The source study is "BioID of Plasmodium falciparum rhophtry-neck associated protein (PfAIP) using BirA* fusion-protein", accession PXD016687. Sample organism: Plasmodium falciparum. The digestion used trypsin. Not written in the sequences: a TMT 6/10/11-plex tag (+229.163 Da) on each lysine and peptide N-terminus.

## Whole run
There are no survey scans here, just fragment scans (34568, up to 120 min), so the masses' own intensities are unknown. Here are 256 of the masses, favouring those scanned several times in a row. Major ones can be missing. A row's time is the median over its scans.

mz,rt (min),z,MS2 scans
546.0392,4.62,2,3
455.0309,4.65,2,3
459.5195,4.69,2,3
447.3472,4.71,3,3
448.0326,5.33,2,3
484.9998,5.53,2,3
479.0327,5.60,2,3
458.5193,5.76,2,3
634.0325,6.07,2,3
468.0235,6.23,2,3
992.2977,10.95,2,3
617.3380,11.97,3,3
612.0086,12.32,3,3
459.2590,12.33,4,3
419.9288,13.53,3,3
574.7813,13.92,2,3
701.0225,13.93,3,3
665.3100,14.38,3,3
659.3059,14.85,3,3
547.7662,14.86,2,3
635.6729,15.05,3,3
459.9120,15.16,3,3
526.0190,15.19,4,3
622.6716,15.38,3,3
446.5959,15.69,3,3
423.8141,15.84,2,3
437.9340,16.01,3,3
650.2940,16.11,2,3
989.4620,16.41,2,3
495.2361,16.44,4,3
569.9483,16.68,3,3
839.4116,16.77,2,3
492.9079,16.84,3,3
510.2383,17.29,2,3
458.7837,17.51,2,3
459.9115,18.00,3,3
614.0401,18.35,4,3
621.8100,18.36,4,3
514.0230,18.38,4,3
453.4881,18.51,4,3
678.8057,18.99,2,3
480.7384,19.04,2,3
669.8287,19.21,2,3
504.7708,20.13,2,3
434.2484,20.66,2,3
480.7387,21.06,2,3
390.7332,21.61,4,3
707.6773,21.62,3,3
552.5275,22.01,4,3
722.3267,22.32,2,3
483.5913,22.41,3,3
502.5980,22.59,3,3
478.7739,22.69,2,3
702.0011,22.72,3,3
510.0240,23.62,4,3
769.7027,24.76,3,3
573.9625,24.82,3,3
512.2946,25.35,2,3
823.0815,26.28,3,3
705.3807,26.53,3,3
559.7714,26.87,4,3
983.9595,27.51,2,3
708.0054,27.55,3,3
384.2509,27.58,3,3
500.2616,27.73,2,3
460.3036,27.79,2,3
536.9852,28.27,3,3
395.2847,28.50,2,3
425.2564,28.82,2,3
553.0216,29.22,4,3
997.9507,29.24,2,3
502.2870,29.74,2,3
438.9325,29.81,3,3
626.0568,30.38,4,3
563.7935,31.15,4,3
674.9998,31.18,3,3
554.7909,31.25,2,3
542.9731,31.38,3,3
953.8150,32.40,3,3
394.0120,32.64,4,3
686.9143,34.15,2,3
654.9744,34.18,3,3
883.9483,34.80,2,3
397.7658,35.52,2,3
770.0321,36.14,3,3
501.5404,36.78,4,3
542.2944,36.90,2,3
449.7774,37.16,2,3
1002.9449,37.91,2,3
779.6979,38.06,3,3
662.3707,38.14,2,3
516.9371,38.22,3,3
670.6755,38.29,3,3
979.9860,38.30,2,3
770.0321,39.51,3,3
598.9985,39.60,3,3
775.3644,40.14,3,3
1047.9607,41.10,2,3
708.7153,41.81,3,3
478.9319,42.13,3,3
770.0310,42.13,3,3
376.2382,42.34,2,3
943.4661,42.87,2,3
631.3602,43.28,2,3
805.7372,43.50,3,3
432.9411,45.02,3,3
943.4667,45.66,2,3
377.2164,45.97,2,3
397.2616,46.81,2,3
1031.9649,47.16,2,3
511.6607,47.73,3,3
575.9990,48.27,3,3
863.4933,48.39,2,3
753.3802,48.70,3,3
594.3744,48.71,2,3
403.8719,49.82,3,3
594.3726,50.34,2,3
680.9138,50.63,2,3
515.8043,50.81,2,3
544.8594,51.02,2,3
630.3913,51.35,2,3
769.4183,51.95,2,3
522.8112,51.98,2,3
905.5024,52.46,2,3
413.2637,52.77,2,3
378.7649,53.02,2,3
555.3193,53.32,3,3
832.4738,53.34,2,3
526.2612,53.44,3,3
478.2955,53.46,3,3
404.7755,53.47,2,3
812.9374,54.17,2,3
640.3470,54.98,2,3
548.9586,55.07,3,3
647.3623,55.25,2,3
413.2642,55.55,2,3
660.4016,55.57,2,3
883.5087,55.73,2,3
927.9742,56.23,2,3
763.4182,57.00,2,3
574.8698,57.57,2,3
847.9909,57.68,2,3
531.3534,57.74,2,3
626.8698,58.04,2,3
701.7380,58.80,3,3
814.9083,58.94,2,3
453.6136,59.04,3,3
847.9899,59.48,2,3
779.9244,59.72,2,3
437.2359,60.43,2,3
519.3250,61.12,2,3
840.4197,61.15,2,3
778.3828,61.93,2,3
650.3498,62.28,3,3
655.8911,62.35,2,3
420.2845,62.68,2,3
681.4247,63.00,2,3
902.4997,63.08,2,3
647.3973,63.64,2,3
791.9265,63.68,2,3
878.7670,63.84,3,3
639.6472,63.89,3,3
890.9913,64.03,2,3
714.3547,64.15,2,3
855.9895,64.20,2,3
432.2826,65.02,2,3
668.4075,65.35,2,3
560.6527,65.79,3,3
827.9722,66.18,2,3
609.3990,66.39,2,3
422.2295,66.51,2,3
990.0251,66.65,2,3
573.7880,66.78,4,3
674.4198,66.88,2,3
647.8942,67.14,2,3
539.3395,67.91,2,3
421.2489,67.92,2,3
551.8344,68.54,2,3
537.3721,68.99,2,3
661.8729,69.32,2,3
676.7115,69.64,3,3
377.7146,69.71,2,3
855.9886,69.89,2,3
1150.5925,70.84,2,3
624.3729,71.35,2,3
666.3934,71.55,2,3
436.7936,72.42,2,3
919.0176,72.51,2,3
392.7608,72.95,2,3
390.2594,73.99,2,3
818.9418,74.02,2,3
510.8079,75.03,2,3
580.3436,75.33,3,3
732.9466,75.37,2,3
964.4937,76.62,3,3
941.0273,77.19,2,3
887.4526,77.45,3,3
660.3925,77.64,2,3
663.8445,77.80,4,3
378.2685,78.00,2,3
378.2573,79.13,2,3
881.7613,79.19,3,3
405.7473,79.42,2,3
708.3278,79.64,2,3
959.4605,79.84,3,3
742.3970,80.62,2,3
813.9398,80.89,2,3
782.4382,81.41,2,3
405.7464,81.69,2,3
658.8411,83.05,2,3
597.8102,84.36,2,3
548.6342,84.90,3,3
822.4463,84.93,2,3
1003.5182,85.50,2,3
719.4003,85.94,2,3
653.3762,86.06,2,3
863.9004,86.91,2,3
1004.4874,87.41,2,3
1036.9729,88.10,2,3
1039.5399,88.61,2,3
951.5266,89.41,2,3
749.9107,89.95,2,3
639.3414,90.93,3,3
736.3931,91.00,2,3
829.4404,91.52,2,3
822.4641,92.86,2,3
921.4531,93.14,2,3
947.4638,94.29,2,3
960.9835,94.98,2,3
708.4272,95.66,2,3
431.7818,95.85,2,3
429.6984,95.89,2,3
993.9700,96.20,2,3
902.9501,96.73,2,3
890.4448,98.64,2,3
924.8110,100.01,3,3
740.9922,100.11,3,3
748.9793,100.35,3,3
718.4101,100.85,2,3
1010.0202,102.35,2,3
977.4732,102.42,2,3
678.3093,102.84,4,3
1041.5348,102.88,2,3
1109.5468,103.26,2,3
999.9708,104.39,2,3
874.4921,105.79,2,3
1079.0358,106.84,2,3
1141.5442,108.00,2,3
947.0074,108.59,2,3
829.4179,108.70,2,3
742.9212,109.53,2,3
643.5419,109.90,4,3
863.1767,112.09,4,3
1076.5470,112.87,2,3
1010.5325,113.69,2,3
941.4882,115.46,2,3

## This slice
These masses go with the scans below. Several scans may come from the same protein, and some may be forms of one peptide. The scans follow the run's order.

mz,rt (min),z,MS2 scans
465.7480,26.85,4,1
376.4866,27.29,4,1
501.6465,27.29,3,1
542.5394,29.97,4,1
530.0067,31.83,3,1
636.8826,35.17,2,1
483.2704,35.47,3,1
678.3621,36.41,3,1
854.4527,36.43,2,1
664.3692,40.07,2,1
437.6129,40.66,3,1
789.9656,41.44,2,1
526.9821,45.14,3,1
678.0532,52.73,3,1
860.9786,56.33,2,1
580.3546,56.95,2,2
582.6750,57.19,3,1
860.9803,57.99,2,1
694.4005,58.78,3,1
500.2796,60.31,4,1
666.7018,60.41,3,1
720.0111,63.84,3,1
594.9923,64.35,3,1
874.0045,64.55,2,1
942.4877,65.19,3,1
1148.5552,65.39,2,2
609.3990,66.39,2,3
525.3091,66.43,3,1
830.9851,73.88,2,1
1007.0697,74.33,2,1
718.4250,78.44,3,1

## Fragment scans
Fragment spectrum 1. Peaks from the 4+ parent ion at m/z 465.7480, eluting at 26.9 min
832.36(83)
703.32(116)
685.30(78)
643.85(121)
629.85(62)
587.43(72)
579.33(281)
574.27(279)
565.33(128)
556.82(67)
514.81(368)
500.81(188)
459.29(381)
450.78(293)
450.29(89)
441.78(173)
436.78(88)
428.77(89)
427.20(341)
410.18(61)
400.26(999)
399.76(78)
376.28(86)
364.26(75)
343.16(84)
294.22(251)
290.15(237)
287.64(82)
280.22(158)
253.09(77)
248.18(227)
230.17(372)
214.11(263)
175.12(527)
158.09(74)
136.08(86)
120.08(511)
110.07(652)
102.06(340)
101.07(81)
What each peak is: y1 +R at 175.12 | y2 +D at 290.15 | y3 +H at 427.20 | y3 2+ at 214.11 | y4 +F at 574.27 | y4 2+ at 287.64 | y5 +E at 703.32 | y6 +E at 832.36 | b1 +K at 587.43 | b1 2+ at 294.22 | b3 2+ +PD at 400.26 | b4 2+ +T at 450.78 | b5 2+ +Q at 514.81 | b6 2+ +E at 579.33 | b7 2+ +E at 643.85 | y1-NH3 at 158.09 | y3-NH3 at 410.18 | y5-H2O at 685.30 | y5-H2O 2+ at 343.16 | b4-H2O 2+ at 441.78 | internal-HD at 253.09 | immonium Q at 101.07 | immonium E at 102.06 | immonium H at 110.07 | immonium F at 120.08 | cleaved tag at 230.17
Interpretation: KPDTQEEFHDR, 0.99
Protein: Eukaryotic translation initiation factor 5B (PF3D7_0607000, C6KSR8)

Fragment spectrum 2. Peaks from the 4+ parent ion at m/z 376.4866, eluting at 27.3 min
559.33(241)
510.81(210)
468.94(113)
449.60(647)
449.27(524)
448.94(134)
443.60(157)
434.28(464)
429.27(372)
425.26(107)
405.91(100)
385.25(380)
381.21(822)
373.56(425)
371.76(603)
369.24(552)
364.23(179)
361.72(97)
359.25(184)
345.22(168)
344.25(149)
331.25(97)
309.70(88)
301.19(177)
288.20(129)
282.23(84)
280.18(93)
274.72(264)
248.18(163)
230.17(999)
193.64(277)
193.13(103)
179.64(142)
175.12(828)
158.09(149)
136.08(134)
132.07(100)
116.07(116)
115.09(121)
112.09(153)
What each peak is: y1 +R at 175.12 | y2 +L at 288.20 | y3 +P at 385.25 | y3 2+ at 193.13 | y4 2+ +K at 371.76 | y5 2+ +D at 429.27 | y6 2+ +Y at 510.81 | y7 2+ +P at 559.33 | b1 2+ +R at 193.64 | b4 2+ +PYD at 381.21 | b5 3+ +K at 373.56 | b6 3+ +P at 405.91 | y1-NH3 at 158.09 | immonium R-NH3 at 112.09 | immonium Y at 136.08 | cleaved tag at 230.17
Interpretation: RPYDKPLR, 0.99
Protein: Elongation factor 1-alpha (A0A2P1JI60)

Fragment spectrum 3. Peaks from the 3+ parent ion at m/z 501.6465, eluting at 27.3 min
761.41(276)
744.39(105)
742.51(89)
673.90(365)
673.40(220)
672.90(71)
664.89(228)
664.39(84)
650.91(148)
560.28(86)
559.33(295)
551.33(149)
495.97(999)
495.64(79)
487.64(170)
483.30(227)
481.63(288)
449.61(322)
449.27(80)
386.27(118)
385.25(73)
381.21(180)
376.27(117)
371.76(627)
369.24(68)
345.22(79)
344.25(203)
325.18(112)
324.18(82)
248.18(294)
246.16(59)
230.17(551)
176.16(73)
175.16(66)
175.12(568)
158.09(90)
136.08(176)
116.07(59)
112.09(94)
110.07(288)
Same neutral mass as scan 2, in a different charge state and at about the same time. Shared peaks include that scan's b4 2+, y1, y3, y4 2+ and y7 2+.
What each peak is: y1 +R at 175.12 | y3 +PL at 385.25 | y4 +K at 742.51 | y4 2+ at 371.76 | y7 2+ +PYD at 559.33 | b1 +R at 386.27 | b4 +PYD at 761.41 | b4 2+ at 381.21 | y1-NH3 at 158.09 | b4-NH3 at 744.39 | b5-NH3 2+ at 551.33 | precursor-H2O 3+ at 495.64 | precursor-NH3 3+ at 495.97 | immonium R-NH3 at 112.09 | immonium Y at 136.08 | cleaved tag at 230.17
Interpretation: RPYDKPLR, 0.90
Protein: Elongation factor 1-alpha (A0A2P1JI60)

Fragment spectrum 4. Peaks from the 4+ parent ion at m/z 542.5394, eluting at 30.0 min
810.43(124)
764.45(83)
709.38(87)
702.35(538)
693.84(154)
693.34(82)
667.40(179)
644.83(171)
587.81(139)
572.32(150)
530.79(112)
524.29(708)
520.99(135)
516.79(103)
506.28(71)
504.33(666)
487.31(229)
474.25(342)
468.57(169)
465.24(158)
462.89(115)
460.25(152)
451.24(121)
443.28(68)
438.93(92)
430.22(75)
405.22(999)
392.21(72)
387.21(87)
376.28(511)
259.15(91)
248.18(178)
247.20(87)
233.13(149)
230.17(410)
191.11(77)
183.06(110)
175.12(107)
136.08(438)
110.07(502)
What each peak is: y1 +K at 376.28 | y2 +Q at 504.33 | y3 +Y at 667.40 | y4 +P at 764.45 | b2 +NV at 443.28 | b3 +E at 572.32 | b4 +H at 709.38 | b5 +T at 810.43 | b6 2+ +H at 474.25 | b7 2+ +I at 530.79 | b8 2+ +N at 587.81 | b8 3+ at 392.21 | b9 2+ +N at 644.83 | b9 3+ at 430.22 | b10 2+ +D at 702.35 | b10 3+ at 468.57 | y2-NH3 at 487.31 | b6-H2O 2+ at 465.24 | b10-H2O 2+ at 693.34 | b10-NH3 2+ at 693.84 | immonium H at 110.07 | immonium Y at 136.08 | cleaved tag at 230.17
Interpretation: NVEHTHINNDPYQK, 0.99
Protein: High mobility group protein B3, putative (PF3D7_1205800, Q8I5Y7)

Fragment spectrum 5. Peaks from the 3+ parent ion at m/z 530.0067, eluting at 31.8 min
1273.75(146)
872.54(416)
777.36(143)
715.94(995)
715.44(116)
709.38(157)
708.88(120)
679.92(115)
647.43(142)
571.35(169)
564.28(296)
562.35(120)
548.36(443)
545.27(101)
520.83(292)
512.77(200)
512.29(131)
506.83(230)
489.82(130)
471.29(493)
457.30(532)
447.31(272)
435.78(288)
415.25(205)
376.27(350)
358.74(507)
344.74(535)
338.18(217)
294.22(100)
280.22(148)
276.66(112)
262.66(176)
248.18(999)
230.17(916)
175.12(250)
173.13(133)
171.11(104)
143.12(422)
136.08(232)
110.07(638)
What each peak is: y1 +K at 376.27 | y2 +A at 447.31 | y3 +T at 548.36 | y4 +V at 647.43 | y7 +PGA at 872.54 | b1 2+ +K at 294.22 | b2 2+ +E at 358.74 | b4 2+ +PG at 435.78 | b5 2+ +A at 471.29 | b6 2+ +V at 520.83 | b7 2+ +T at 571.35 | b7-H2O 2+ at 562.35 | cleaved tag at 230.17
Interpretation: KEPGAVTAK, 0.99
Protein: Elongation factor 1-alpha (A0A2P1JI60)

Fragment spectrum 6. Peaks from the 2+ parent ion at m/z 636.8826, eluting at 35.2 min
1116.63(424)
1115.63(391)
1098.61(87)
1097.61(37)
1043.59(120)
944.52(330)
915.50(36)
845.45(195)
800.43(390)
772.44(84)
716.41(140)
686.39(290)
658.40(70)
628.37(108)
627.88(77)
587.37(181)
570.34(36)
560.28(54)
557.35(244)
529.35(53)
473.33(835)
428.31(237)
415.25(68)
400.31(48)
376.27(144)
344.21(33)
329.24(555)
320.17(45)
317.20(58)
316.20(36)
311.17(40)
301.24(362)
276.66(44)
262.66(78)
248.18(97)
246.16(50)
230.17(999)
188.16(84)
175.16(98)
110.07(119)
What each peak is: y1 +K at 376.27 | y2 +P at 473.33 | y3 +N at 587.37 | y4 +E at 716.41 | y5 +E at 845.45 | y6 +V at 944.52 | b1 +V at 329.24 | b2 +V at 428.31 | b3 +E at 557.35 | b4 +E at 686.39 | b5 +N at 800.43 | y3-NH3 at 570.34 | a1 at 301.24 | a2 at 400.31 | a3 at 529.35 | a4 at 658.40 | a5 at 772.44 | precursor-H2O 2+ at 627.88 | precursor-NH3 2+ at 628.37 | cleaved tag at 230.17
Interpretation: VVEENPK, 0.99
Protein: Elongation factor 1-alpha (A0A2P1JI60)

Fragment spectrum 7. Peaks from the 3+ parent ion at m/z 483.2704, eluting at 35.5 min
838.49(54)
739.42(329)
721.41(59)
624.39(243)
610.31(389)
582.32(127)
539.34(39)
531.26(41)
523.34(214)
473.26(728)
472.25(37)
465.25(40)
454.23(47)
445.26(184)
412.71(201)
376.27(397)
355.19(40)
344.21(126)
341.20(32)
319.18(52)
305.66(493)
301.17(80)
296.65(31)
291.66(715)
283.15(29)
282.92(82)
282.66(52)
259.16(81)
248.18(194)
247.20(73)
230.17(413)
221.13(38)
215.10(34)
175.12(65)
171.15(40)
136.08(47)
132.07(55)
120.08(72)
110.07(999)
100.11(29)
What each peak is: y1 +K at 376.27 | y2 +F at 523.34 | y3 +T at 624.39 | y4 +D at 739.42 | y5 +V at 838.49 | b1 +N at 344.21 | b2 +E at 473.26 | b3 +H at 610.31 | b3 2+ at 305.66 | b4 2+ +V at 355.19 | b5 2+ +D at 412.71 | y4-H2O at 721.41 | b3-H2O 2+ at 296.65 | b6-H2O 2+ at 454.23 | a2 at 445.26 | a3 at 582.32 | internal-VD at 215.10 | immonium H at 110.07 | immonium F at 120.08 | cleaved tag at 230.17
Interpretation: NEHVDTFK, 0.99
Protein: Phosphatidylinositol transfer protein, putative (PF3D7_1351000, Q8IDI9)

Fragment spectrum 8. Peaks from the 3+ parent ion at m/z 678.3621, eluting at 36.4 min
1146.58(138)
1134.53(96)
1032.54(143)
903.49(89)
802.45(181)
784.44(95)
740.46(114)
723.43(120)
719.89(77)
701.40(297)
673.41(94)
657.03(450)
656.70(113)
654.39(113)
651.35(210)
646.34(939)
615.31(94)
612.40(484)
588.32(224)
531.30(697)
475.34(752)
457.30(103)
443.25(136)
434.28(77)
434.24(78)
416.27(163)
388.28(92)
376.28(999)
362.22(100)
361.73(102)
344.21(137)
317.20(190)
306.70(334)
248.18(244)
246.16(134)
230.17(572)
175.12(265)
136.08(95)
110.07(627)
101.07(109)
What each peak is: y1 +K at 376.28 | y2 +V at 475.34 | y3 +H at 612.40 | y3 2+ at 306.70 | y4 +Q at 740.46 | b1 +S at 317.20 | b2 +V at 416.27 | b3 +N[+0.9840] at 531.30 | b4 +G at 588.32 | b5 +I at 701.40 | b6 +T at 802.45 | b7 +T at 903.49 | b8 +E at 1032.54 | b9 +N at 1146.58 | y4-NH3 at 723.43 | y4-NH3 2+ at 362.22 | b6-H2O at 784.44 | a2 at 388.28 | a5 at 673.41 | precursor-CH4SO 3+ at 657.03 | immonium Q at 101.07 | immonium H at 110.07 | cleaved tag at 230.17
Interpretation: SVN[+0.9840]GITTENM[+15.9949]QHVK, 0.99
Protein: Inner membrane complex suture component, putative (PF3D7_1341500, A0A5K1K8W3)

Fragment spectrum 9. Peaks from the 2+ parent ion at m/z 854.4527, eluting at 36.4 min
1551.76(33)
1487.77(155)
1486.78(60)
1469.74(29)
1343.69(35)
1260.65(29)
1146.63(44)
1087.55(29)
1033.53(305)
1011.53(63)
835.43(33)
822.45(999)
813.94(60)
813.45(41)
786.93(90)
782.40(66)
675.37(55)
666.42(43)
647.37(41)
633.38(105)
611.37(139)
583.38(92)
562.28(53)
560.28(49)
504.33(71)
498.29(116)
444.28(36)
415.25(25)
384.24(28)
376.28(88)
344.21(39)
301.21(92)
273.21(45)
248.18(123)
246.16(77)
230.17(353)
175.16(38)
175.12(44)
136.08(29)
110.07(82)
What each peak is: y1 +K at 376.28 | y2 +Q at 504.33 | y3 +E at 633.38 | y5 +SD at 835.43 | y7 +PT at 1033.53 | y8 +L at 1146.63 | y9 +N at 1260.65 | b1 +A at 301.21 | b3 +M[+15.9949]N at 562.28 | b4 +L at 675.37 | b2-CH4SO at 384.24 | b3-CH4SO at 498.29 | b4-CH4SO at 611.37 | b8-CH4SO at 1011.53 | a1 at 273.21 | a4 at 647.37 | precursor-CH4SO 2+ at 822.45 | cleaved tag at 230.17
Interpretation: AM[+15.9949]NLPTSDEQK, 0.99
Protein: Nuclear migration protein nudC (PF3D7_1336800, Q8IDW4)

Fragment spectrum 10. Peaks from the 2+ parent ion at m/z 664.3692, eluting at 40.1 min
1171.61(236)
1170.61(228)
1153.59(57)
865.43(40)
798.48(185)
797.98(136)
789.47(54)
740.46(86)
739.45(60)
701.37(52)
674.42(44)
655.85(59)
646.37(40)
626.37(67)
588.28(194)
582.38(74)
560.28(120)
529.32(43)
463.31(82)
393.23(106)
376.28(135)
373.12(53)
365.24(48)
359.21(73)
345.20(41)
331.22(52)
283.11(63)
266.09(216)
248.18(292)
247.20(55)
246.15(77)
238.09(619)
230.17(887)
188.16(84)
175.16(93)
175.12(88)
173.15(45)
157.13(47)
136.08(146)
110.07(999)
What each peak is: y1 +K at 376.28 | y2 +S at 463.31 | y3 +Y at 626.37 | y4 +I at 739.45 | b1 +E at 359.21 | b3 +ND at 588.28 | b4 +I at 701.37 | a1 at 331.22 | immonium Y at 136.08 | cleaved tag at 230.17 | y4 13C at 740.46
Interpretation: ENDIYSK with an M+1 precursor, 0.45 or ENDLYSK with an M+1 precursor, 0.45
The sequence fits with Ile and with Leu.
Protein: Uncharacterized protein (PF3D7_0323800, O97306)

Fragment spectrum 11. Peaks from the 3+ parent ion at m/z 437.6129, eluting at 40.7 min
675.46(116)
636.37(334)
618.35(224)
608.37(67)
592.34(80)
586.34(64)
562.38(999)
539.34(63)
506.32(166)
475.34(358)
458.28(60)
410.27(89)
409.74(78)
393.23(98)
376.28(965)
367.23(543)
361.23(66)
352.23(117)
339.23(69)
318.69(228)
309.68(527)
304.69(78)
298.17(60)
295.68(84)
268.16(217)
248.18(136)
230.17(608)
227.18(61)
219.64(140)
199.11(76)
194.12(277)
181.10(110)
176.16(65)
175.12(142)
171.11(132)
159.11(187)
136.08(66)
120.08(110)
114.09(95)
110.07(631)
What each peak is: y1 +K at 376.28 | y2 +V at 475.34 | y3 +S at 562.38 | y4 +I at 675.46 | b1 +H at 367.23 | b2 2+ +A at 219.64 | b3 2+ +P at 268.16 | b4 +T at 636.37 | b4 2+ at 318.69 | b4-H2O at 618.35 | b4-H2O 2+ at 309.68 | b6-H2O 2+ at 409.74 | a1 at 339.23 | a2 at 410.27 | a4 at 608.37 | internal-PT-CO at 171.11 | internal-PT-H2O at 181.10 | internal-PT at 199.11 | immonium H at 110.07 | cleaved tag at 230.17
Interpretation: HAPTISVK, 0.98
Protein: DEAD/DEAH box helicase, putative (PF3D7_1425400, Q8ILK9)

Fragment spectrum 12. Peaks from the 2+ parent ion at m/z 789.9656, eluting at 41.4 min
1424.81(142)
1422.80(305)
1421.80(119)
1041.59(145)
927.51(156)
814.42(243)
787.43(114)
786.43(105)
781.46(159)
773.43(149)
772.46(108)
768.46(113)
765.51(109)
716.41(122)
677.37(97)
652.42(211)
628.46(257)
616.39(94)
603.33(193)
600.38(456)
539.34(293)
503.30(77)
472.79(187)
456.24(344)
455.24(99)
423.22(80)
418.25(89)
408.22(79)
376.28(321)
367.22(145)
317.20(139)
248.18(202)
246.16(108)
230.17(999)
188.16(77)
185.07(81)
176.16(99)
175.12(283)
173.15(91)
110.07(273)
What each peak is: y1 +K at 376.28 | y2 +Y at 539.34 | y3 +I at 652.42 | y4 +I at 765.51 | b1 +S at 317.20 | b2 +T at 418.25 | b5 +TTG at 677.37 | b6 +H at 814.42 | b7 +I at 927.51 | a6 at 786.43 | immonium H at 110.07 | cleaved tag at 230.17
Interpretation: STTTGHIIYK, 0.99
Protein: Elongation factor 1-alpha (A0A2P1JI60)

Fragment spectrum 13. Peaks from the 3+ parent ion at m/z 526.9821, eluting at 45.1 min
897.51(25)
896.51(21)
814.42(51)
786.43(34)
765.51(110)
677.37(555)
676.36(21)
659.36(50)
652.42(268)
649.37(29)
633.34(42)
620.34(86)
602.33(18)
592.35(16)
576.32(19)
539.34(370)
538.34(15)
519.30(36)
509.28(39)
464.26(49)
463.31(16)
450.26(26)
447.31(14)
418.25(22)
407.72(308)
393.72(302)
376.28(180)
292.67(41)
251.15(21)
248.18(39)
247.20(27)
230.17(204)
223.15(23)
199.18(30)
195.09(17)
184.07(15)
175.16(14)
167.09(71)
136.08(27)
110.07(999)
Same neutral mass as scan 12, in a different charge state, but 4 min later. Recurring here: scan 12's b2, b5, b6, y1, y2, y3 and y4.
What each peak is: y1 +K at 376.28 | y2 +Y at 539.34 | y3 +I at 652.42 | y4 +I at 765.51 | b2 +ST at 418.25 | b3 +T at 519.30 | b4 +T at 620.34 | b5 +G at 677.37 | b6 +H at 814.42 | b6 2+ at 407.72 | b7 2+ +I at 464.26 | b9 2+ +IY at 602.33 | b5-H2O at 659.36 | a4 at 592.35 | a5 at 649.37 | a6 at 786.43 | internal-GH-CO at 167.09 | internal-GH at 195.09 | internal-HI-CO at 223.15 | internal-HI at 251.15 | immonium H at 110.07 | immonium Y at 136.08 | cleaved tag at 230.17
Interpretation: STTTGHIIYK, 0.99
Protein: Elongation factor 1-alpha (A0A2P1JI60)

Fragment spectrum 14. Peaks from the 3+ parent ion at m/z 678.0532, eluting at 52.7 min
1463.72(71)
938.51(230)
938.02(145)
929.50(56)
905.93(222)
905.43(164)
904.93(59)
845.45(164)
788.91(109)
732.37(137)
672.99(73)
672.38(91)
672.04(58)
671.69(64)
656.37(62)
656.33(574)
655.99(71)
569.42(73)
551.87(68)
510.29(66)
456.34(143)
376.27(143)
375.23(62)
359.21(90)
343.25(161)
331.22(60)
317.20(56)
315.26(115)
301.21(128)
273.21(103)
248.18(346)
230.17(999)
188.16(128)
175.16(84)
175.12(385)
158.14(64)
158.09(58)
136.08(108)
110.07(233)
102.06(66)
What each peak is: y1 +R at 175.12 | y3 2+ +KE at 331.22 | y6 2+ +TEQ at 510.29 | y11 at 1463.72 | y11 2+ at 732.37 | y12 2+ +I at 788.91 | y13 2+ +L at 845.45 | b1 +I at 343.25 | b2 +L at 456.34 | b3 +I at 569.42 | y1-NH3 at 158.09 | a1 at 315.26 | precursor-NH3 3+ at 672.38 | immonium E at 102.06 | cleaved tag at 230.17
Interpretation: ILIGGNSETEQKER, 0.90
Protein: 60 kDa chaperonin (PF3D7_1232100, Q8I0V3)

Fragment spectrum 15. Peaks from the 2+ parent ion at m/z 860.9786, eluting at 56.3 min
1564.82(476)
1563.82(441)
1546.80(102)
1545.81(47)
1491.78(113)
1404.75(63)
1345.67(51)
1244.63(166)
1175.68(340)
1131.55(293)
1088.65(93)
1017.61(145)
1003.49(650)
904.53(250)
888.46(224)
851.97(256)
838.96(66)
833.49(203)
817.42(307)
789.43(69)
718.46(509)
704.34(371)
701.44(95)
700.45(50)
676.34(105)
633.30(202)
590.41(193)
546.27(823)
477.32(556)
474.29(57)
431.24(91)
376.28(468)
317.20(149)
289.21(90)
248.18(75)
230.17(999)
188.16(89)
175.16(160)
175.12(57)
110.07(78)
What each peak is: y1 +K at 376.28 | y2 +T at 477.32 | y3 +I at 590.41 | y4 +Q at 718.46 | y5 +D at 833.49 | y6 +A at 904.53 | y7 +L at 1017.61 | y8 +A at 1088.65 | y9 +S at 1175.68 | y11 +NN[+0.9840] at 1404.75 | b1 +S at 317.20 | b2 +N at 431.24 | b3 +N[+0.9840] at 546.27 | b4 +S at 633.30 | b5 +A at 704.34 | b6 +L at 817.42 | b7 +A at 888.46 | b8 +D at 1003.49 | b9 +Q at 1131.55 | b10 +I at 1244.63 | b11 +T at 1345.67 | y4-H2O at 700.45 | y4-NH3 at 701.44 | a1 at 289.21 | a5 at 676.34 | a6 at 789.43 | precursor-H2O 2+ at 851.97 | cleaved tag at 230.17
Interpretation: SNN[+0.9840]SALADQITK, 0.98
Protein: L-dopachrome isomerase (Q6Q3H7)

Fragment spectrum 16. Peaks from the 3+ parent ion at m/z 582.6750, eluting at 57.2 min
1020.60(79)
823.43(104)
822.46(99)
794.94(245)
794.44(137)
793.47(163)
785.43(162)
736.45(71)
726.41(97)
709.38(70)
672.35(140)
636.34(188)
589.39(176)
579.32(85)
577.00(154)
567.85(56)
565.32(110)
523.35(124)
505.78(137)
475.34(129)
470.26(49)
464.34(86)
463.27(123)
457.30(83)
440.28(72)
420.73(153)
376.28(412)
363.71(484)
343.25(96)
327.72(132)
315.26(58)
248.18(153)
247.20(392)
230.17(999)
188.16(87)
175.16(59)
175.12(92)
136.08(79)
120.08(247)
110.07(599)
What each peak is: y1 +K at 376.28 | y2 +V at 475.34 | y3 +N at 589.39 | y4 +F at 736.45 | y5 +G at 793.47 | y7 +NI at 1020.60 | b5 at 726.41 | b5 2+ at 363.71 | b6 2+ +N at 420.73 | b8 2+ +IG at 505.78 | b9 2+ +F at 579.32 | b10 2+ +N at 636.34 | b2-NH3 at 440.28 | b5-NH3 at 709.38 | b6-NH3 at 823.43 | precursor-NH3 3+ at 577.00 | immonium F at 120.08 | cleaved tag at 230.17
Interpretation: ARPGDNIGFNVK, 0.99
Protein: Elongation factor 1-alpha (A0A2P1JI60)

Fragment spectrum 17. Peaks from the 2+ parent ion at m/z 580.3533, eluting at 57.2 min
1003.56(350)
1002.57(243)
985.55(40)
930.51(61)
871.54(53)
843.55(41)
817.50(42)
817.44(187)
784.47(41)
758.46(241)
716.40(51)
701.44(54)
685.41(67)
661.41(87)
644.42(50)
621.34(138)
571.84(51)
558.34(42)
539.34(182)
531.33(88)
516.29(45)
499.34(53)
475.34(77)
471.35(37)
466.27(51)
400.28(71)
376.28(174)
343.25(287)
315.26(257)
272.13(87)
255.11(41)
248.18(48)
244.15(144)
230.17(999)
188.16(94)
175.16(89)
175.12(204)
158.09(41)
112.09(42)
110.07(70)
What each peak is: y1 +R at 175.12 | y5 at 516.29 | y7 +SI at 716.40 | b1 +I at 343.25 | b3 +TS at 531.33 | b4 +I at 644.42 | b5 +G at 701.44 | b6 +G at 758.46 | b7 +I at 871.54 | y1-NH3 at 158.09 | y2-NH3 at 272.13 | a1 at 315.26 | a7 at 843.55 | precursor-NH3 2+ at 571.84 | immonium R-NH3 at 112.09 | cleaved tag at 230.17
Interpretation: ITSIGGINR, 0.99
Protein: L-dopachrome isomerase (Q6Q3H7)

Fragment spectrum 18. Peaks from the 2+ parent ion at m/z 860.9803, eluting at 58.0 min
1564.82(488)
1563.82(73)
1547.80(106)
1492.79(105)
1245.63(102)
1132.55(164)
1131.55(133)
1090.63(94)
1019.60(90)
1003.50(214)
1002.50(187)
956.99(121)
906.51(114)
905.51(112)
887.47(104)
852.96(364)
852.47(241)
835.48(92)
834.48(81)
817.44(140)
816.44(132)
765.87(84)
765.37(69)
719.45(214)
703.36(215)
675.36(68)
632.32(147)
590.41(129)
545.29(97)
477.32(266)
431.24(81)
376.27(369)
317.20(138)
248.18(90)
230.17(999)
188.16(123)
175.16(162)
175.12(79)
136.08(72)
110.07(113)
The same precursor as scan 15, but 2 min later. A modification may sit on another residue here, which would move the fragments between the two sites. Recurring here: that scan's b1, b2, b9, y1, y2 and y3.
What each peak is: y1 +K at 376.27 | y2 +T at 477.32 | y3 +I at 590.41 | y4 +Q[+0.9840] at 719.45 | y5 +D at 834.48 | y6 +A at 905.51 | b1 +S at 317.20 | b2 +N at 431.24 | b3 +N at 545.29 | b4 +S at 632.32 | b5 +A at 703.36 | b6 +L at 816.44 | b7 +A at 887.47 | b8 +D at 1002.50 | b9 +Q[+0.9840] at 1131.55 | y5-NH3 at 817.44 | a5 at 675.36 | precursor-NH3 2+ at 852.47 | cleaved tag at 230.17 | precursor-NH3 2+ 13C at 852.96 | y6 13C at 906.51 | b8 13C at 1003.50 | b9 13C at 1132.55
Interpretation: SNNSALADQ[+0.9840]ITK, 0.99
Protein: L-dopachrome isomerase (Q6Q3H7)

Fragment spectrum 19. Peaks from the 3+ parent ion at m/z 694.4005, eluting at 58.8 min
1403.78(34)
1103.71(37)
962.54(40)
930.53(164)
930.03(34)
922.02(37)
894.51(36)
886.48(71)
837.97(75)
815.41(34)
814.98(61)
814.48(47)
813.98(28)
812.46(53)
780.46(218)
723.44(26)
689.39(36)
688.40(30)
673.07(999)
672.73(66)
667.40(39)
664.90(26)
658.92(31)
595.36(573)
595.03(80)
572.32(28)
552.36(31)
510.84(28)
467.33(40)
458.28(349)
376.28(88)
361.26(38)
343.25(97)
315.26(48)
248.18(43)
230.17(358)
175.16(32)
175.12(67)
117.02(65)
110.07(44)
What each peak is: y1 +K at 376.28 | y4 2+ +SLK at 467.33 | y5 2+ +S at 510.84 | y10 2+ at 812.46 | b1 +L at 343.25 | b2 +N[+0.9840] at 458.28 | b3 +N at 572.32 | b5 +EN at 815.41 | y6-CH4SO at 1103.71 | y10-CH4SO 2+ at 780.46 | a1 at 315.26 | precursor-CH4SO 3+ at 673.07 | precursor-H2O 3+ at 688.40 | cleaved tag at 230.17
Interpretation: LN[+0.9840]NENVM[+15.9949]SSLKK, 0.99
Protein: UDP-galactose transporter homologue (ugt, Q70XC2)

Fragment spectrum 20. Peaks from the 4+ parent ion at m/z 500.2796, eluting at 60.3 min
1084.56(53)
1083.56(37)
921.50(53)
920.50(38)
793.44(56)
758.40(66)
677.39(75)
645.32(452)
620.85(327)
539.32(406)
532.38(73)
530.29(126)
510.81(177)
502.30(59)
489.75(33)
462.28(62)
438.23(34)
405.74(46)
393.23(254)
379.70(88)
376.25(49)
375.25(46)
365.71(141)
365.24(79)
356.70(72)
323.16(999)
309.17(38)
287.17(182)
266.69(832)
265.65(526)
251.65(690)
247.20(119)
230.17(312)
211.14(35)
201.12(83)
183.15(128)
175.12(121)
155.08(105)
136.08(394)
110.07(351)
What each peak is: y1 +R at 175.12 | y2 +K at 532.38 | y2 2+ at 266.69 | y4 2+ +YD at 405.74 | y5 2+ +I at 462.28 | y6 2+ +P at 510.81 | y7 2+ +G at 539.32 | y8 2+ +Y at 620.85 | y9 2+ +L at 677.39 | b1 +Y at 393.23 | b2 +H at 530.29 | b2 2+ at 265.65 | b3 +D at 645.32 | b3 2+ at 323.16 | b4 +L at 758.40 | b4 2+ at 379.70 | b6 2+ +YG at 489.75 | y4-NH3 at 793.44 | a1 at 365.24 | a2 at 502.30 | internal-GP at 155.08 | internal-PI-CO at 183.15 | internal-PI at 211.14 | immonium H at 110.07 | immonium Y at 136.08 | cleaved tag at 230.17
Interpretation: YHDLYGPIYDKR, 0.99
Protein: Nucleosome assembly protein (PF3D7_1203700, Q8I608)

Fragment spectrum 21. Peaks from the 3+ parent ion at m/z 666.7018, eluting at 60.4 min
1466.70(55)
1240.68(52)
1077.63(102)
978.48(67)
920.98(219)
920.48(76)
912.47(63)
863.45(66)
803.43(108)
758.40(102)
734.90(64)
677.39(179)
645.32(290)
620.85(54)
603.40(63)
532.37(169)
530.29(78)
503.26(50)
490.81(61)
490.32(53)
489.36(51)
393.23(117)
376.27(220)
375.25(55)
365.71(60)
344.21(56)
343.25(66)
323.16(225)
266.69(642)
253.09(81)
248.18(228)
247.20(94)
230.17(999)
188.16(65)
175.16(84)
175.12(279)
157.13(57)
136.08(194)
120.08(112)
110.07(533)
The same neutral mass as scan 20, in a different charge state and at about the same time. Shared peaks include scan 20's b3, b3 2+, b4, y1, y2, y2 2+, y8 2+ and y9 2+.
What each peak is: y1 +R at 175.12 | y2 +K at 532.37 | y2 2+ at 266.69 | y7 at 1077.63 | y8 +Y at 1240.68 | y8 2+ at 620.85 | y9 2+ +L at 677.39 | y10 2+ +D at 734.90 | y11 2+ +H at 803.43 | b1 +Y at 393.23 | b2 +H at 530.29 | b3 +D at 645.32 | b3 2+ at 323.16 | b4 +L at 758.40 | b6 +YG at 978.48 | b10 at 1466.70 | internal-HD at 253.09 | immonium H at 110.07 | immonium Y at 136.08 | cleaved tag at 230.17
Interpretation: YHDLYGPIYDKR, 0.99
Protein: Nucleosome assembly protein (PF3D7_1203700, Q8I608)

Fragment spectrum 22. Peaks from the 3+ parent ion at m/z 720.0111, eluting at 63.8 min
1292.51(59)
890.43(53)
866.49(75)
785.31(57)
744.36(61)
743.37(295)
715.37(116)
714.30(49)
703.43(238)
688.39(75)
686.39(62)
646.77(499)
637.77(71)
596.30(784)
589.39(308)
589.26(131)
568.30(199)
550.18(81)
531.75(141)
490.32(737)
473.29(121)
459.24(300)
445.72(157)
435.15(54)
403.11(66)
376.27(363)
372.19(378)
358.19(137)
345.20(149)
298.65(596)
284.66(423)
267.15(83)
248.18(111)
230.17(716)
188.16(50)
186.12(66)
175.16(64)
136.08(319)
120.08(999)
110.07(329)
What each peak is: y1 +K at 376.27 | y2 +N at 490.32 | y3 +V at 589.39 | y4 +N at 703.43 | y5 +Y at 866.49 | b1 +D at 345.20 | b2 +N at 459.24 | b3 +H at 596.30 | b3 2+ at 298.65 | b4 +F at 743.37 | b4 2+ at 372.19 | b5 +F at 890.43 | b5 2+ at 445.72 | b7 2+ +GD at 531.75 | b8 2+ +D at 589.26 | b9 2+ +D at 646.77 | y2-NH3 at 473.29 | b9-H2O 2+ at 637.77 | a3 at 568.30 | a4 at 715.37 | internal-GDDD at 403.11 | internal-FGDD at 435.15 | immonium H at 110.07 | immonium F at 120.08 | immonium Y at 136.08 | cleaved tag at 230.17
Interpretation: DNHFFGDDDYNVNK, 0.99
Protein: non-specific serine/threonine protein kinase (PF3D7_1247500, Q8I4V7)

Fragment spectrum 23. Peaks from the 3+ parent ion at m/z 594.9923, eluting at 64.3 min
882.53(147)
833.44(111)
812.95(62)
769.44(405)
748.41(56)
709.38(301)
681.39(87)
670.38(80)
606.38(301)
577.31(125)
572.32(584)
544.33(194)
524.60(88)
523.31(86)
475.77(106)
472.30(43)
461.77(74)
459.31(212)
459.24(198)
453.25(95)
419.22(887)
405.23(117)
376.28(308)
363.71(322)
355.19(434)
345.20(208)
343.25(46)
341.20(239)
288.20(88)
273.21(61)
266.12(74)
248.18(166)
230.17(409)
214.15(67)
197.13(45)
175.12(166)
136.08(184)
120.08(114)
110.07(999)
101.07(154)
What each peak is: y1 +K at 376.28 | y2 +M[+15.9949] at 523.31 | y3 +F at 670.38 | y4 +Y at 833.44 | b1 +N[+0.9840] at 345.20 | b2 +N at 459.24 | b3 +I at 572.32 | b4 +H at 709.38 | b4 2+ at 355.19 | b5 2+ +Q at 419.22 | b6 2+ +I at 475.77 | y2-CH4SO at 459.31 | y3-CH4SO at 606.38 | y4-CH4SO at 769.44 | y5-CH4SO at 882.53 | a3 at 544.33 | a4 at 681.39 | internal-HQ at 266.12 | immonium Q at 101.07 | immonium H at 110.07 | immonium F at 120.08 | immonium Y at 136.08 | cleaved tag at 230.17
Interpretation: N[+0.9840]NIHQIYFM[+15.9949]K, 0.95
Protein: High mobility group protein B3, putative (PF3D7_1205800, Q8I5Y7)

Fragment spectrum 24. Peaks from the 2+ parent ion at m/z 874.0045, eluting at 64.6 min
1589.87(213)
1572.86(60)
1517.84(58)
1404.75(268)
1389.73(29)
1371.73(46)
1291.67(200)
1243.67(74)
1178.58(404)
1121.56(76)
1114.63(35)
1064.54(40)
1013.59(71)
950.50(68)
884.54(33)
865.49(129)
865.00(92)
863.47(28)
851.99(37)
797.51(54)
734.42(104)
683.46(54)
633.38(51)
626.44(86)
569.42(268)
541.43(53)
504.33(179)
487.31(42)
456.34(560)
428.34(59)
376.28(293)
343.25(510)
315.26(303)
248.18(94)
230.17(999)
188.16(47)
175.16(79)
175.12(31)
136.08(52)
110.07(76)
Relative to scan 14, the neutral mass is about 285.14 Da lighter. The peaks in common include scan 14's b1, b2 and b3. Moved by the same mass: scan 14's y11 to 1178.58 (y9 here).
What each peak is: y1 +K at 376.28 | y2 +Q at 504.33 | y3 +E at 633.38 | y4 +T at 734.42 | y5 +E at 863.47 | y6 +S at 950.50 | y7 +N at 1064.54 | y8 +G at 1121.56 | y9 +G at 1178.58 | y10 +I at 1291.67 | y11 +L at 1404.75 | b1 +I at 343.25 | b2 +L at 456.34 | b3 +I at 569.42 | b4 +G at 626.44 | b5 +G at 683.46 | b6 +N at 797.51 | b7 +S at 884.54 | b8 +E at 1013.59 | b9 +T at 1114.63 | b10 +E at 1243.67 | b11 +Q at 1371.73 | y2-NH3 at 487.31 | a1 at 315.26 | a2 at 428.34 | a3 at 541.43 | precursor-H2O 2+ at 865.00 | precursor-NH3 2+ at 865.49 | cleaved tag at 230.17
Interpretation: ILIGGNSETEQK, 0.99
Protein: 60 kDa chaperonin (PF3D7_1232100, Q8I0V3)

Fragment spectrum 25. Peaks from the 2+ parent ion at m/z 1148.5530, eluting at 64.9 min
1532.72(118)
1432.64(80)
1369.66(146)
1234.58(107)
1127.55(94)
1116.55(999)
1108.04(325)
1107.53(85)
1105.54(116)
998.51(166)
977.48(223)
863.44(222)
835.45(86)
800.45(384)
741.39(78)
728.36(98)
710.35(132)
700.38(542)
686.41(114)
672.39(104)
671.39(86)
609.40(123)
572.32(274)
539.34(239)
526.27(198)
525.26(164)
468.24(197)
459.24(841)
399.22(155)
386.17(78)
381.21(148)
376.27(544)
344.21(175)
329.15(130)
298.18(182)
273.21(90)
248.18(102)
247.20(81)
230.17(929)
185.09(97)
What each peak is: y1 +K at 376.27 | y2 +Y at 539.34 | y3 +F at 686.41 | y4 +N at 800.45 | b1 +N at 344.21 | b2 +D at 459.24 | b3 +L at 572.32 | b4 +Q at 700.38 | b5 +Y at 863.44 | b6 +N at 977.48 | b7 +Q at 1105.54 | b8 +E at 1234.58 | y6-CH4SO at 998.51 | y7-CH4SO at 1127.55 | y9-CH4SO at 1369.66 | y10-CH4SO at 1532.72 | b10-CH4SO at 1432.64 | a4 at 672.39 | a5 at 835.45 | precursor-CH4SO 2+ at 1116.55 | cleaved tag at 230.17
Interpretation: NDLQYNQEM[+15.9949]DNFYK, 0.99
Protein: Uncharacterized protein (PF3D7_1356100, Q8IDE1)

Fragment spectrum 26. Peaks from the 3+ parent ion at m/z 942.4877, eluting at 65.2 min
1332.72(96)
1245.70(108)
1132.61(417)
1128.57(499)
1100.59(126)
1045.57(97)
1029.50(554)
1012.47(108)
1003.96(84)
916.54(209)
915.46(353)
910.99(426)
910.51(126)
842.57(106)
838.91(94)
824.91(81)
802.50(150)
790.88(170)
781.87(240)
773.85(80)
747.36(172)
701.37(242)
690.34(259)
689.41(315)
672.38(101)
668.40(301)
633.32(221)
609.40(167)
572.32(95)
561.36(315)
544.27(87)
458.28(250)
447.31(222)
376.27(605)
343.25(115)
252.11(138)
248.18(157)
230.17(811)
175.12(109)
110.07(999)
What each peak is: y1 +K at 376.27 | y2 +A at 447.31 | y3 +N at 561.36 | y4 +Q at 689.41 | y5 +I at 802.50 | y6 +N at 916.54 | y7 +E at 1045.57 | y8 +S at 1132.61 | y9 +I at 1245.70 | y10 +S at 1332.72 | b1 +L at 343.25 | b2 +D at 458.28 | b3 +N at 572.32 | b4 +E at 701.37 | b6 +VD at 915.46 | b7 +N at 1029.50 | b8 +V at 1128.57 | b9 2+ +H at 633.32 | b10 2+ +N at 690.34 | b11 2+ +N at 747.36 | b12 2+ +S at 790.88 | b16 2+ at 1012.47 | y4-NH3 at 672.38 | b12-H2O 2+ at 781.87 | b13-NH3 2+ at 838.91 | b16-NH3 2+ at 1003.96 | internal-HN at 252.11 | immonium H at 110.07 | cleaved tag at 230.17
Interpretation: LDNEVDNVHNNSISENIQNAK, 0.99
Protein: Uncharacterized protein (PF3D7_0323800, O97306)

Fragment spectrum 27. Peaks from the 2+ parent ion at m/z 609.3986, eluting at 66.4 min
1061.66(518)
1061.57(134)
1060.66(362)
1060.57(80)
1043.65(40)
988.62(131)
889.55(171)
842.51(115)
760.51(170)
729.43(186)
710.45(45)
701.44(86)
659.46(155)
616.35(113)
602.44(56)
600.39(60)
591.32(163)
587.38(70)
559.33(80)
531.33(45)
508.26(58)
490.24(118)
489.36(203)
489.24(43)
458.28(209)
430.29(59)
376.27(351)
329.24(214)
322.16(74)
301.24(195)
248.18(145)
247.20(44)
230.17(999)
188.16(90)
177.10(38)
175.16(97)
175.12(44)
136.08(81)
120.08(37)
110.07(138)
What each peak is: y1 +K at 376.27 | y2 +L at 489.36 | y3 +I at 602.44 | y4 +G at 659.46 | y5 +T at 760.51 | y6 +E at 889.55 | b1 +V at 329.24 | b2 +E at 458.28 | b3 +T at 559.33 | b4 +G at 616.35 | b5 +I at 729.43 | b6 +L at 842.51 | a1 at 301.24 | a2 at 430.29 | a3 at 531.33 | a5 at 701.44 | precursor-H2O 2+ at 600.39 | cleaved tag at 230.17
Interpretation: VETGILK, 0.99
Protein: Elongation factor 1-alpha (A0A2P1JI60)

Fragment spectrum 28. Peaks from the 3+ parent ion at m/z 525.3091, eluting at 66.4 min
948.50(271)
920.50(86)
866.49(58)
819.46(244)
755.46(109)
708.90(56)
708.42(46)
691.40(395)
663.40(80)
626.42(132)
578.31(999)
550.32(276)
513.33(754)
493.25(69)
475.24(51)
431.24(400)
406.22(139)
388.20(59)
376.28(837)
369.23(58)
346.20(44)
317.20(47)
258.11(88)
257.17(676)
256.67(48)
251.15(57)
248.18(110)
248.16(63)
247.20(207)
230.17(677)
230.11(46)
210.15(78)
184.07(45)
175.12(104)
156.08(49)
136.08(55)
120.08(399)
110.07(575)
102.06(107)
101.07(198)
What each peak is: y1 +K at 376.28 | y2 +H at 513.33 | y2 2+ at 257.17 | y3 +I at 626.42 | y4 +E at 755.46 | b1 +S at 317.20 | b2 +N at 431.24 | b3 +F at 578.31 | b4 +I at 691.40 | b5 +Q at 819.46 | b6 +E at 948.50 | y4-H2O 2+ at 369.23 | y5-NH3 at 866.49 | a3 at 550.32 | a4 at 663.40 | a6 at 920.50 | internal-QE-CO at 230.11 | internal-IH at 251.15 | internal-QE at 258.11 | immonium Q at 101.07 | immonium E at 102.06 | immonium H at 110.07 | immonium F at 120.08 | cleaved tag at 230.17
Interpretation: SNFIQEIHK, 0.99
Protein: 60 kDa chaperonin (PF3D7_1232100, Q8I0V3)

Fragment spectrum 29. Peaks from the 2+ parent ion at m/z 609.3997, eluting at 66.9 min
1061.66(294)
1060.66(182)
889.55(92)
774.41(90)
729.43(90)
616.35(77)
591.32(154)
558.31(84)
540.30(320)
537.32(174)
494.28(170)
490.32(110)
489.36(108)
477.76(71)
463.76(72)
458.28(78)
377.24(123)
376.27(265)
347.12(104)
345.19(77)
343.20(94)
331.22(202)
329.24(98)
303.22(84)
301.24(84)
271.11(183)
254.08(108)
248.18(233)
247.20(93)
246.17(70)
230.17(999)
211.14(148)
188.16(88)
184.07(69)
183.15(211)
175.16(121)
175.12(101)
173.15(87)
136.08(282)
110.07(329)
The same precursor as scan 27. Shared peaks include scan 27's b1, b2, b4, b5, y1, y2 and y6.
What each peak is: y1 +K at 376.27 | y2 +L at 489.36 | y6 at 889.55 | b1 +V at 329.24 | b2 +E at 458.28 | b4 +TG at 616.35 | b5 +I at 729.43 | a1 at 301.24 | cleaved tag at 230.17
Interpretation: VETGILK, 0.90
Protein: Elongation factor 1-alpha (A0A2P1JI60)

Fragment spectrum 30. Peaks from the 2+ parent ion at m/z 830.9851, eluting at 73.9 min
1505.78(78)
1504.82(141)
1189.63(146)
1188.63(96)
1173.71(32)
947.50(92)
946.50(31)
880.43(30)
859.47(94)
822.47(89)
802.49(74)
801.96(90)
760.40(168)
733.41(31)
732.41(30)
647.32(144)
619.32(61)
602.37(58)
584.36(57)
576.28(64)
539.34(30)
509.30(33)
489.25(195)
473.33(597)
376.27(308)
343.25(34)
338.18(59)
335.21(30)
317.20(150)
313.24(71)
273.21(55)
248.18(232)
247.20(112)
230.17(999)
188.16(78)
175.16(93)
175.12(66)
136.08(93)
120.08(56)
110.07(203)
What each peak is: y1 +K at 376.27 | y2 +P at 473.33 | y3 +E at 602.37 | y5 +SL at 802.49 | b1 +S at 317.20 | b3 +GD at 489.25 | b4 +S at 576.28 | b5 +A at 647.32 | b6 +L at 760.40 | b7 +V at 859.47 | b8 +S at 946.50 | b10 +LE at 1188.63 | y3-H2O at 584.36 | a5 at 619.32 | a6 at 732.41 | precursor-NH3 2+ at 822.47 | cleaved tag at 230.17
Interpretation: SGDSALVSLEPK, 0.99
Protein: Elongation factor 1-alpha (A0A2P1JI60)

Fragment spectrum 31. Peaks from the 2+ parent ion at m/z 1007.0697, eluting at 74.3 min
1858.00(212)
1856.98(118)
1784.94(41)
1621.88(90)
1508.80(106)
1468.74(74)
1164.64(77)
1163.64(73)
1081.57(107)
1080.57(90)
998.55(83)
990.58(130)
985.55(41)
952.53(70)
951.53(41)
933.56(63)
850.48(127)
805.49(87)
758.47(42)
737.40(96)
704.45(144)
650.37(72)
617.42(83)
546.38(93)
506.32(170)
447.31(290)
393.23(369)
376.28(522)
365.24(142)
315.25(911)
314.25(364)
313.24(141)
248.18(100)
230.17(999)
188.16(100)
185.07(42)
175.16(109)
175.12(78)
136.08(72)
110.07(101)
What each peak is: y1 +K at 376.28 | y2 +A at 447.31 | y3 +V at 546.38 | y4 +A at 617.42 | y5 +S at 704.45 | y6 +T at 805.49 | y7 +Q at 933.56 | y9 +TE at 1163.64 | b1 +Y at 393.23 | b2 +L at 506.32 | b4 +GS at 650.37 | b5 +S at 737.40 | b6 +L at 850.48 | b7 +T at 951.53 | b8 +E at 1080.57 | a1 at 365.24 | precursor-NH3 2+ at 998.55 | immonium Y at 136.08 | cleaved tag at 230.17 | b8 13C at 1081.57 | y9 13C at 1164.64
Interpretation: YLGSSLTEQTSAVAK, 0.99
Protein: High mobility group protein B3, putative (PF3D7_1205800, Q8I5Y7)

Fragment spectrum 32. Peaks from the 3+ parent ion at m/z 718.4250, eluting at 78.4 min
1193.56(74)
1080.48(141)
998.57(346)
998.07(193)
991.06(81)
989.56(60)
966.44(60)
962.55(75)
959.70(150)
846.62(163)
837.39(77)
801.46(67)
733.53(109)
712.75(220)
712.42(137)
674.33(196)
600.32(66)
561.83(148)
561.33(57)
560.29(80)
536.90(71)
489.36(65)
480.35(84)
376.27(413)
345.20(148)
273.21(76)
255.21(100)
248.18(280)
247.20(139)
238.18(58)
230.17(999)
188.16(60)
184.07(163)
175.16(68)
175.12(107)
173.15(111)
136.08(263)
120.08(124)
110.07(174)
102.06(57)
What each peak is: y1 +K at 376.27 | y2 +K at 733.53 | y3 +L at 846.62 | y4 +I at 959.70 | y4 2+ at 480.35 | y5 2+ +I at 536.90 | b1 +D at 345.20 | b3 +TN at 560.29 | b4 +N at 674.33 | b5 +Y at 837.39 | b6 +E at 966.44 | b7 +N at 1080.48 | b8 +I at 1193.56 | precursor-NH3 3+ at 712.42 | immonium E at 102.06 | immonium Y at 136.08 | cleaved tag at 230.17 | precursor-NH3 3+ 13C at 712.75
Interpretation: DTNNYENIILKK with an M+1 precursor, 0.99
Protein: Inner membrane complex suture component, putative (PF3D7_1341500, A0A5K1K8W3)

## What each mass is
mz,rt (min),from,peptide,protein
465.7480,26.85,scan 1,KPDTQEEFHDR,Eukaryotic translation initiation factor 5B (C6KSR8)
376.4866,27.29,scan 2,RPYDKPLR,Elongation factor 1-alpha (A0A2P1JI60)
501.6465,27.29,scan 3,RPYDKPLR,Elongation factor 1-alpha (A0A2P1JI60)
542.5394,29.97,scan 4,NVEHTHINNDPYQK,"High mobility group protein B3, putative (Q8I5Y7)"
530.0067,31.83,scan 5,KEPGAVTAK,Elongation factor 1-alpha (A0A2P1JI60)
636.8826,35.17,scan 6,VVEENPK,Elongation factor 1-alpha (A0A2P1JI60)
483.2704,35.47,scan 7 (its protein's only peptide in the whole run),NEHVDTFK,"Phosphatidylinositol transfer protein, putative (Q8IDI9) (rests on one peptide)"
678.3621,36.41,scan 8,SVN[+0.9840]GITTENM[+15.9949]QHVK,"Inner membrane complex suture component, putative (A0A5K1K8W3)"
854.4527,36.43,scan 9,AM[+15.9949]NLPTSDEQK,Nuclear migration protein nudC (Q8IDW4)
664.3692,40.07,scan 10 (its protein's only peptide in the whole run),ENDIYSK with an M+1 precursor (I or L uncertain),Uncharacterized protein (O97306) (rests on one peptide)
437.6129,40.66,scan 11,HAPTISVK,"DEAD/DEAH box helicase, putative (Q8ILK9)"
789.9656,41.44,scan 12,STTTGHIIYK,Elongation factor 1-alpha (A0A2P1JI60)
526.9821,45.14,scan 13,STTTGHIIYK,Elongation factor 1-alpha (A0A2P1JI60)
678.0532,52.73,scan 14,ILIGGNSETEQKER,60 kDa chaperonin (Q8I0V3)
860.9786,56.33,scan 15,SNN[+0.9840]SALADQITK,L-dopachrome isomerase (Q6Q3H7)
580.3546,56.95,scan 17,ITSIGGINR,L-dopachrome isomerase (Q6Q3H7)
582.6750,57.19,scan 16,ARPGDNIGFNVK,Elongation factor 1-alpha (A0A2P1JI60)
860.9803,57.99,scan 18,SNNSALADQ[+0.9840]ITK,L-dopachrome isomerase (Q6Q3H7)
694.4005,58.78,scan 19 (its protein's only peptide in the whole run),LN[+0.9840]NENVM[+15.9949]SSLKK,ugt (rests on one peptide)
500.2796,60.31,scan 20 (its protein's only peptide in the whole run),YHDLYGPIYDKR,Nucleosome assembly protein (Q8I608) (rests on one peptide)
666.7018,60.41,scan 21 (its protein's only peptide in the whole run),YHDLYGPIYDKR,Nucleosome assembly protein (Q8I608) (rests on one peptide)
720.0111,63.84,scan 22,DNHFFGDDDYNVNK,non-specific serine/threonine protein kinase (Q8I4V7)
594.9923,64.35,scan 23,N[+0.9840]NIHQIYFM[+15.9949]K,"High mobility group protein B3, putative (Q8I5Y7)"
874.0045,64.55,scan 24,ILIGGNSETEQK,60 kDa chaperonin (Q8I0V3)
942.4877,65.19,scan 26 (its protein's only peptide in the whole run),LDNEVDNVHNNSISENIQNAK,Uncharacterized protein (O97306) (rests on one peptide)
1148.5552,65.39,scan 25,NDLQYNQEM[+15.9949]DNFYK,Uncharacterized protein (Q8IDE1)
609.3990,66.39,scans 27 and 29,VETGILK,Elongation factor 1-alpha (A0A2P1JI60)
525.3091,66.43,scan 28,SNFIQEIHK,60 kDa chaperonin (Q8I0V3)
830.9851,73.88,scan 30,SGDSALVSLEPK,Elongation factor 1-alpha (A0A2P1JI60)
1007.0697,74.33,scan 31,YLGSSLTEQTSAVAK,"High mobility group protein B3, putative (Q8I5Y7)"
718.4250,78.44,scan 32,DTNNYENIILKK with an M+1 precursor,"Inner membrane complex suture component, putative (A0A5K1K8W3)"

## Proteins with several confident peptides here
- Scans 2, 3, 5, 6, 12, 13, 16, 27, 29 and 30: 7 peptides of Elongation factor 1-alpha (A0A2P1JI60). These scans cover residues 21-30, 226-233, 253-259, 288-299, 372-378, 382-393 and 430-438 of its 443 residues.
- Scans 4, 23 and 31: 3 peptides of High mobility group protein B3, putative (PF3D7_1205800, Q8I5Y7). These scans cover residues 584-593, 848-862 and 1299-1312 of its 2284 residues.
- Scans 8 and 32: 2 peptides of Inner membrane complex suture component, putative (PF3D7_1341500, A0A5K1K8W3). These scans cover residues 37-50 and 85-96 of its 508 residues.
- Scans 10 and 26: 2 peptides of Uncharacterized protein (PF3D7_0323800, O97306). These scans cover residues 632-638 and 835-855 of its 977 residues.
- Scans 14, 24 and 28: 3 peptides of 60 kDa chaperonin (PF3D7_1232100, Q8I0V3). These scans cover residues 455-468 and 501-509 of its 718 residues.
- Scans 15, 17 and 18: 2 peptides of L-dopachrome isomerase (Q6Q3H7). These scans cover residues 63-83 of its 116 residues.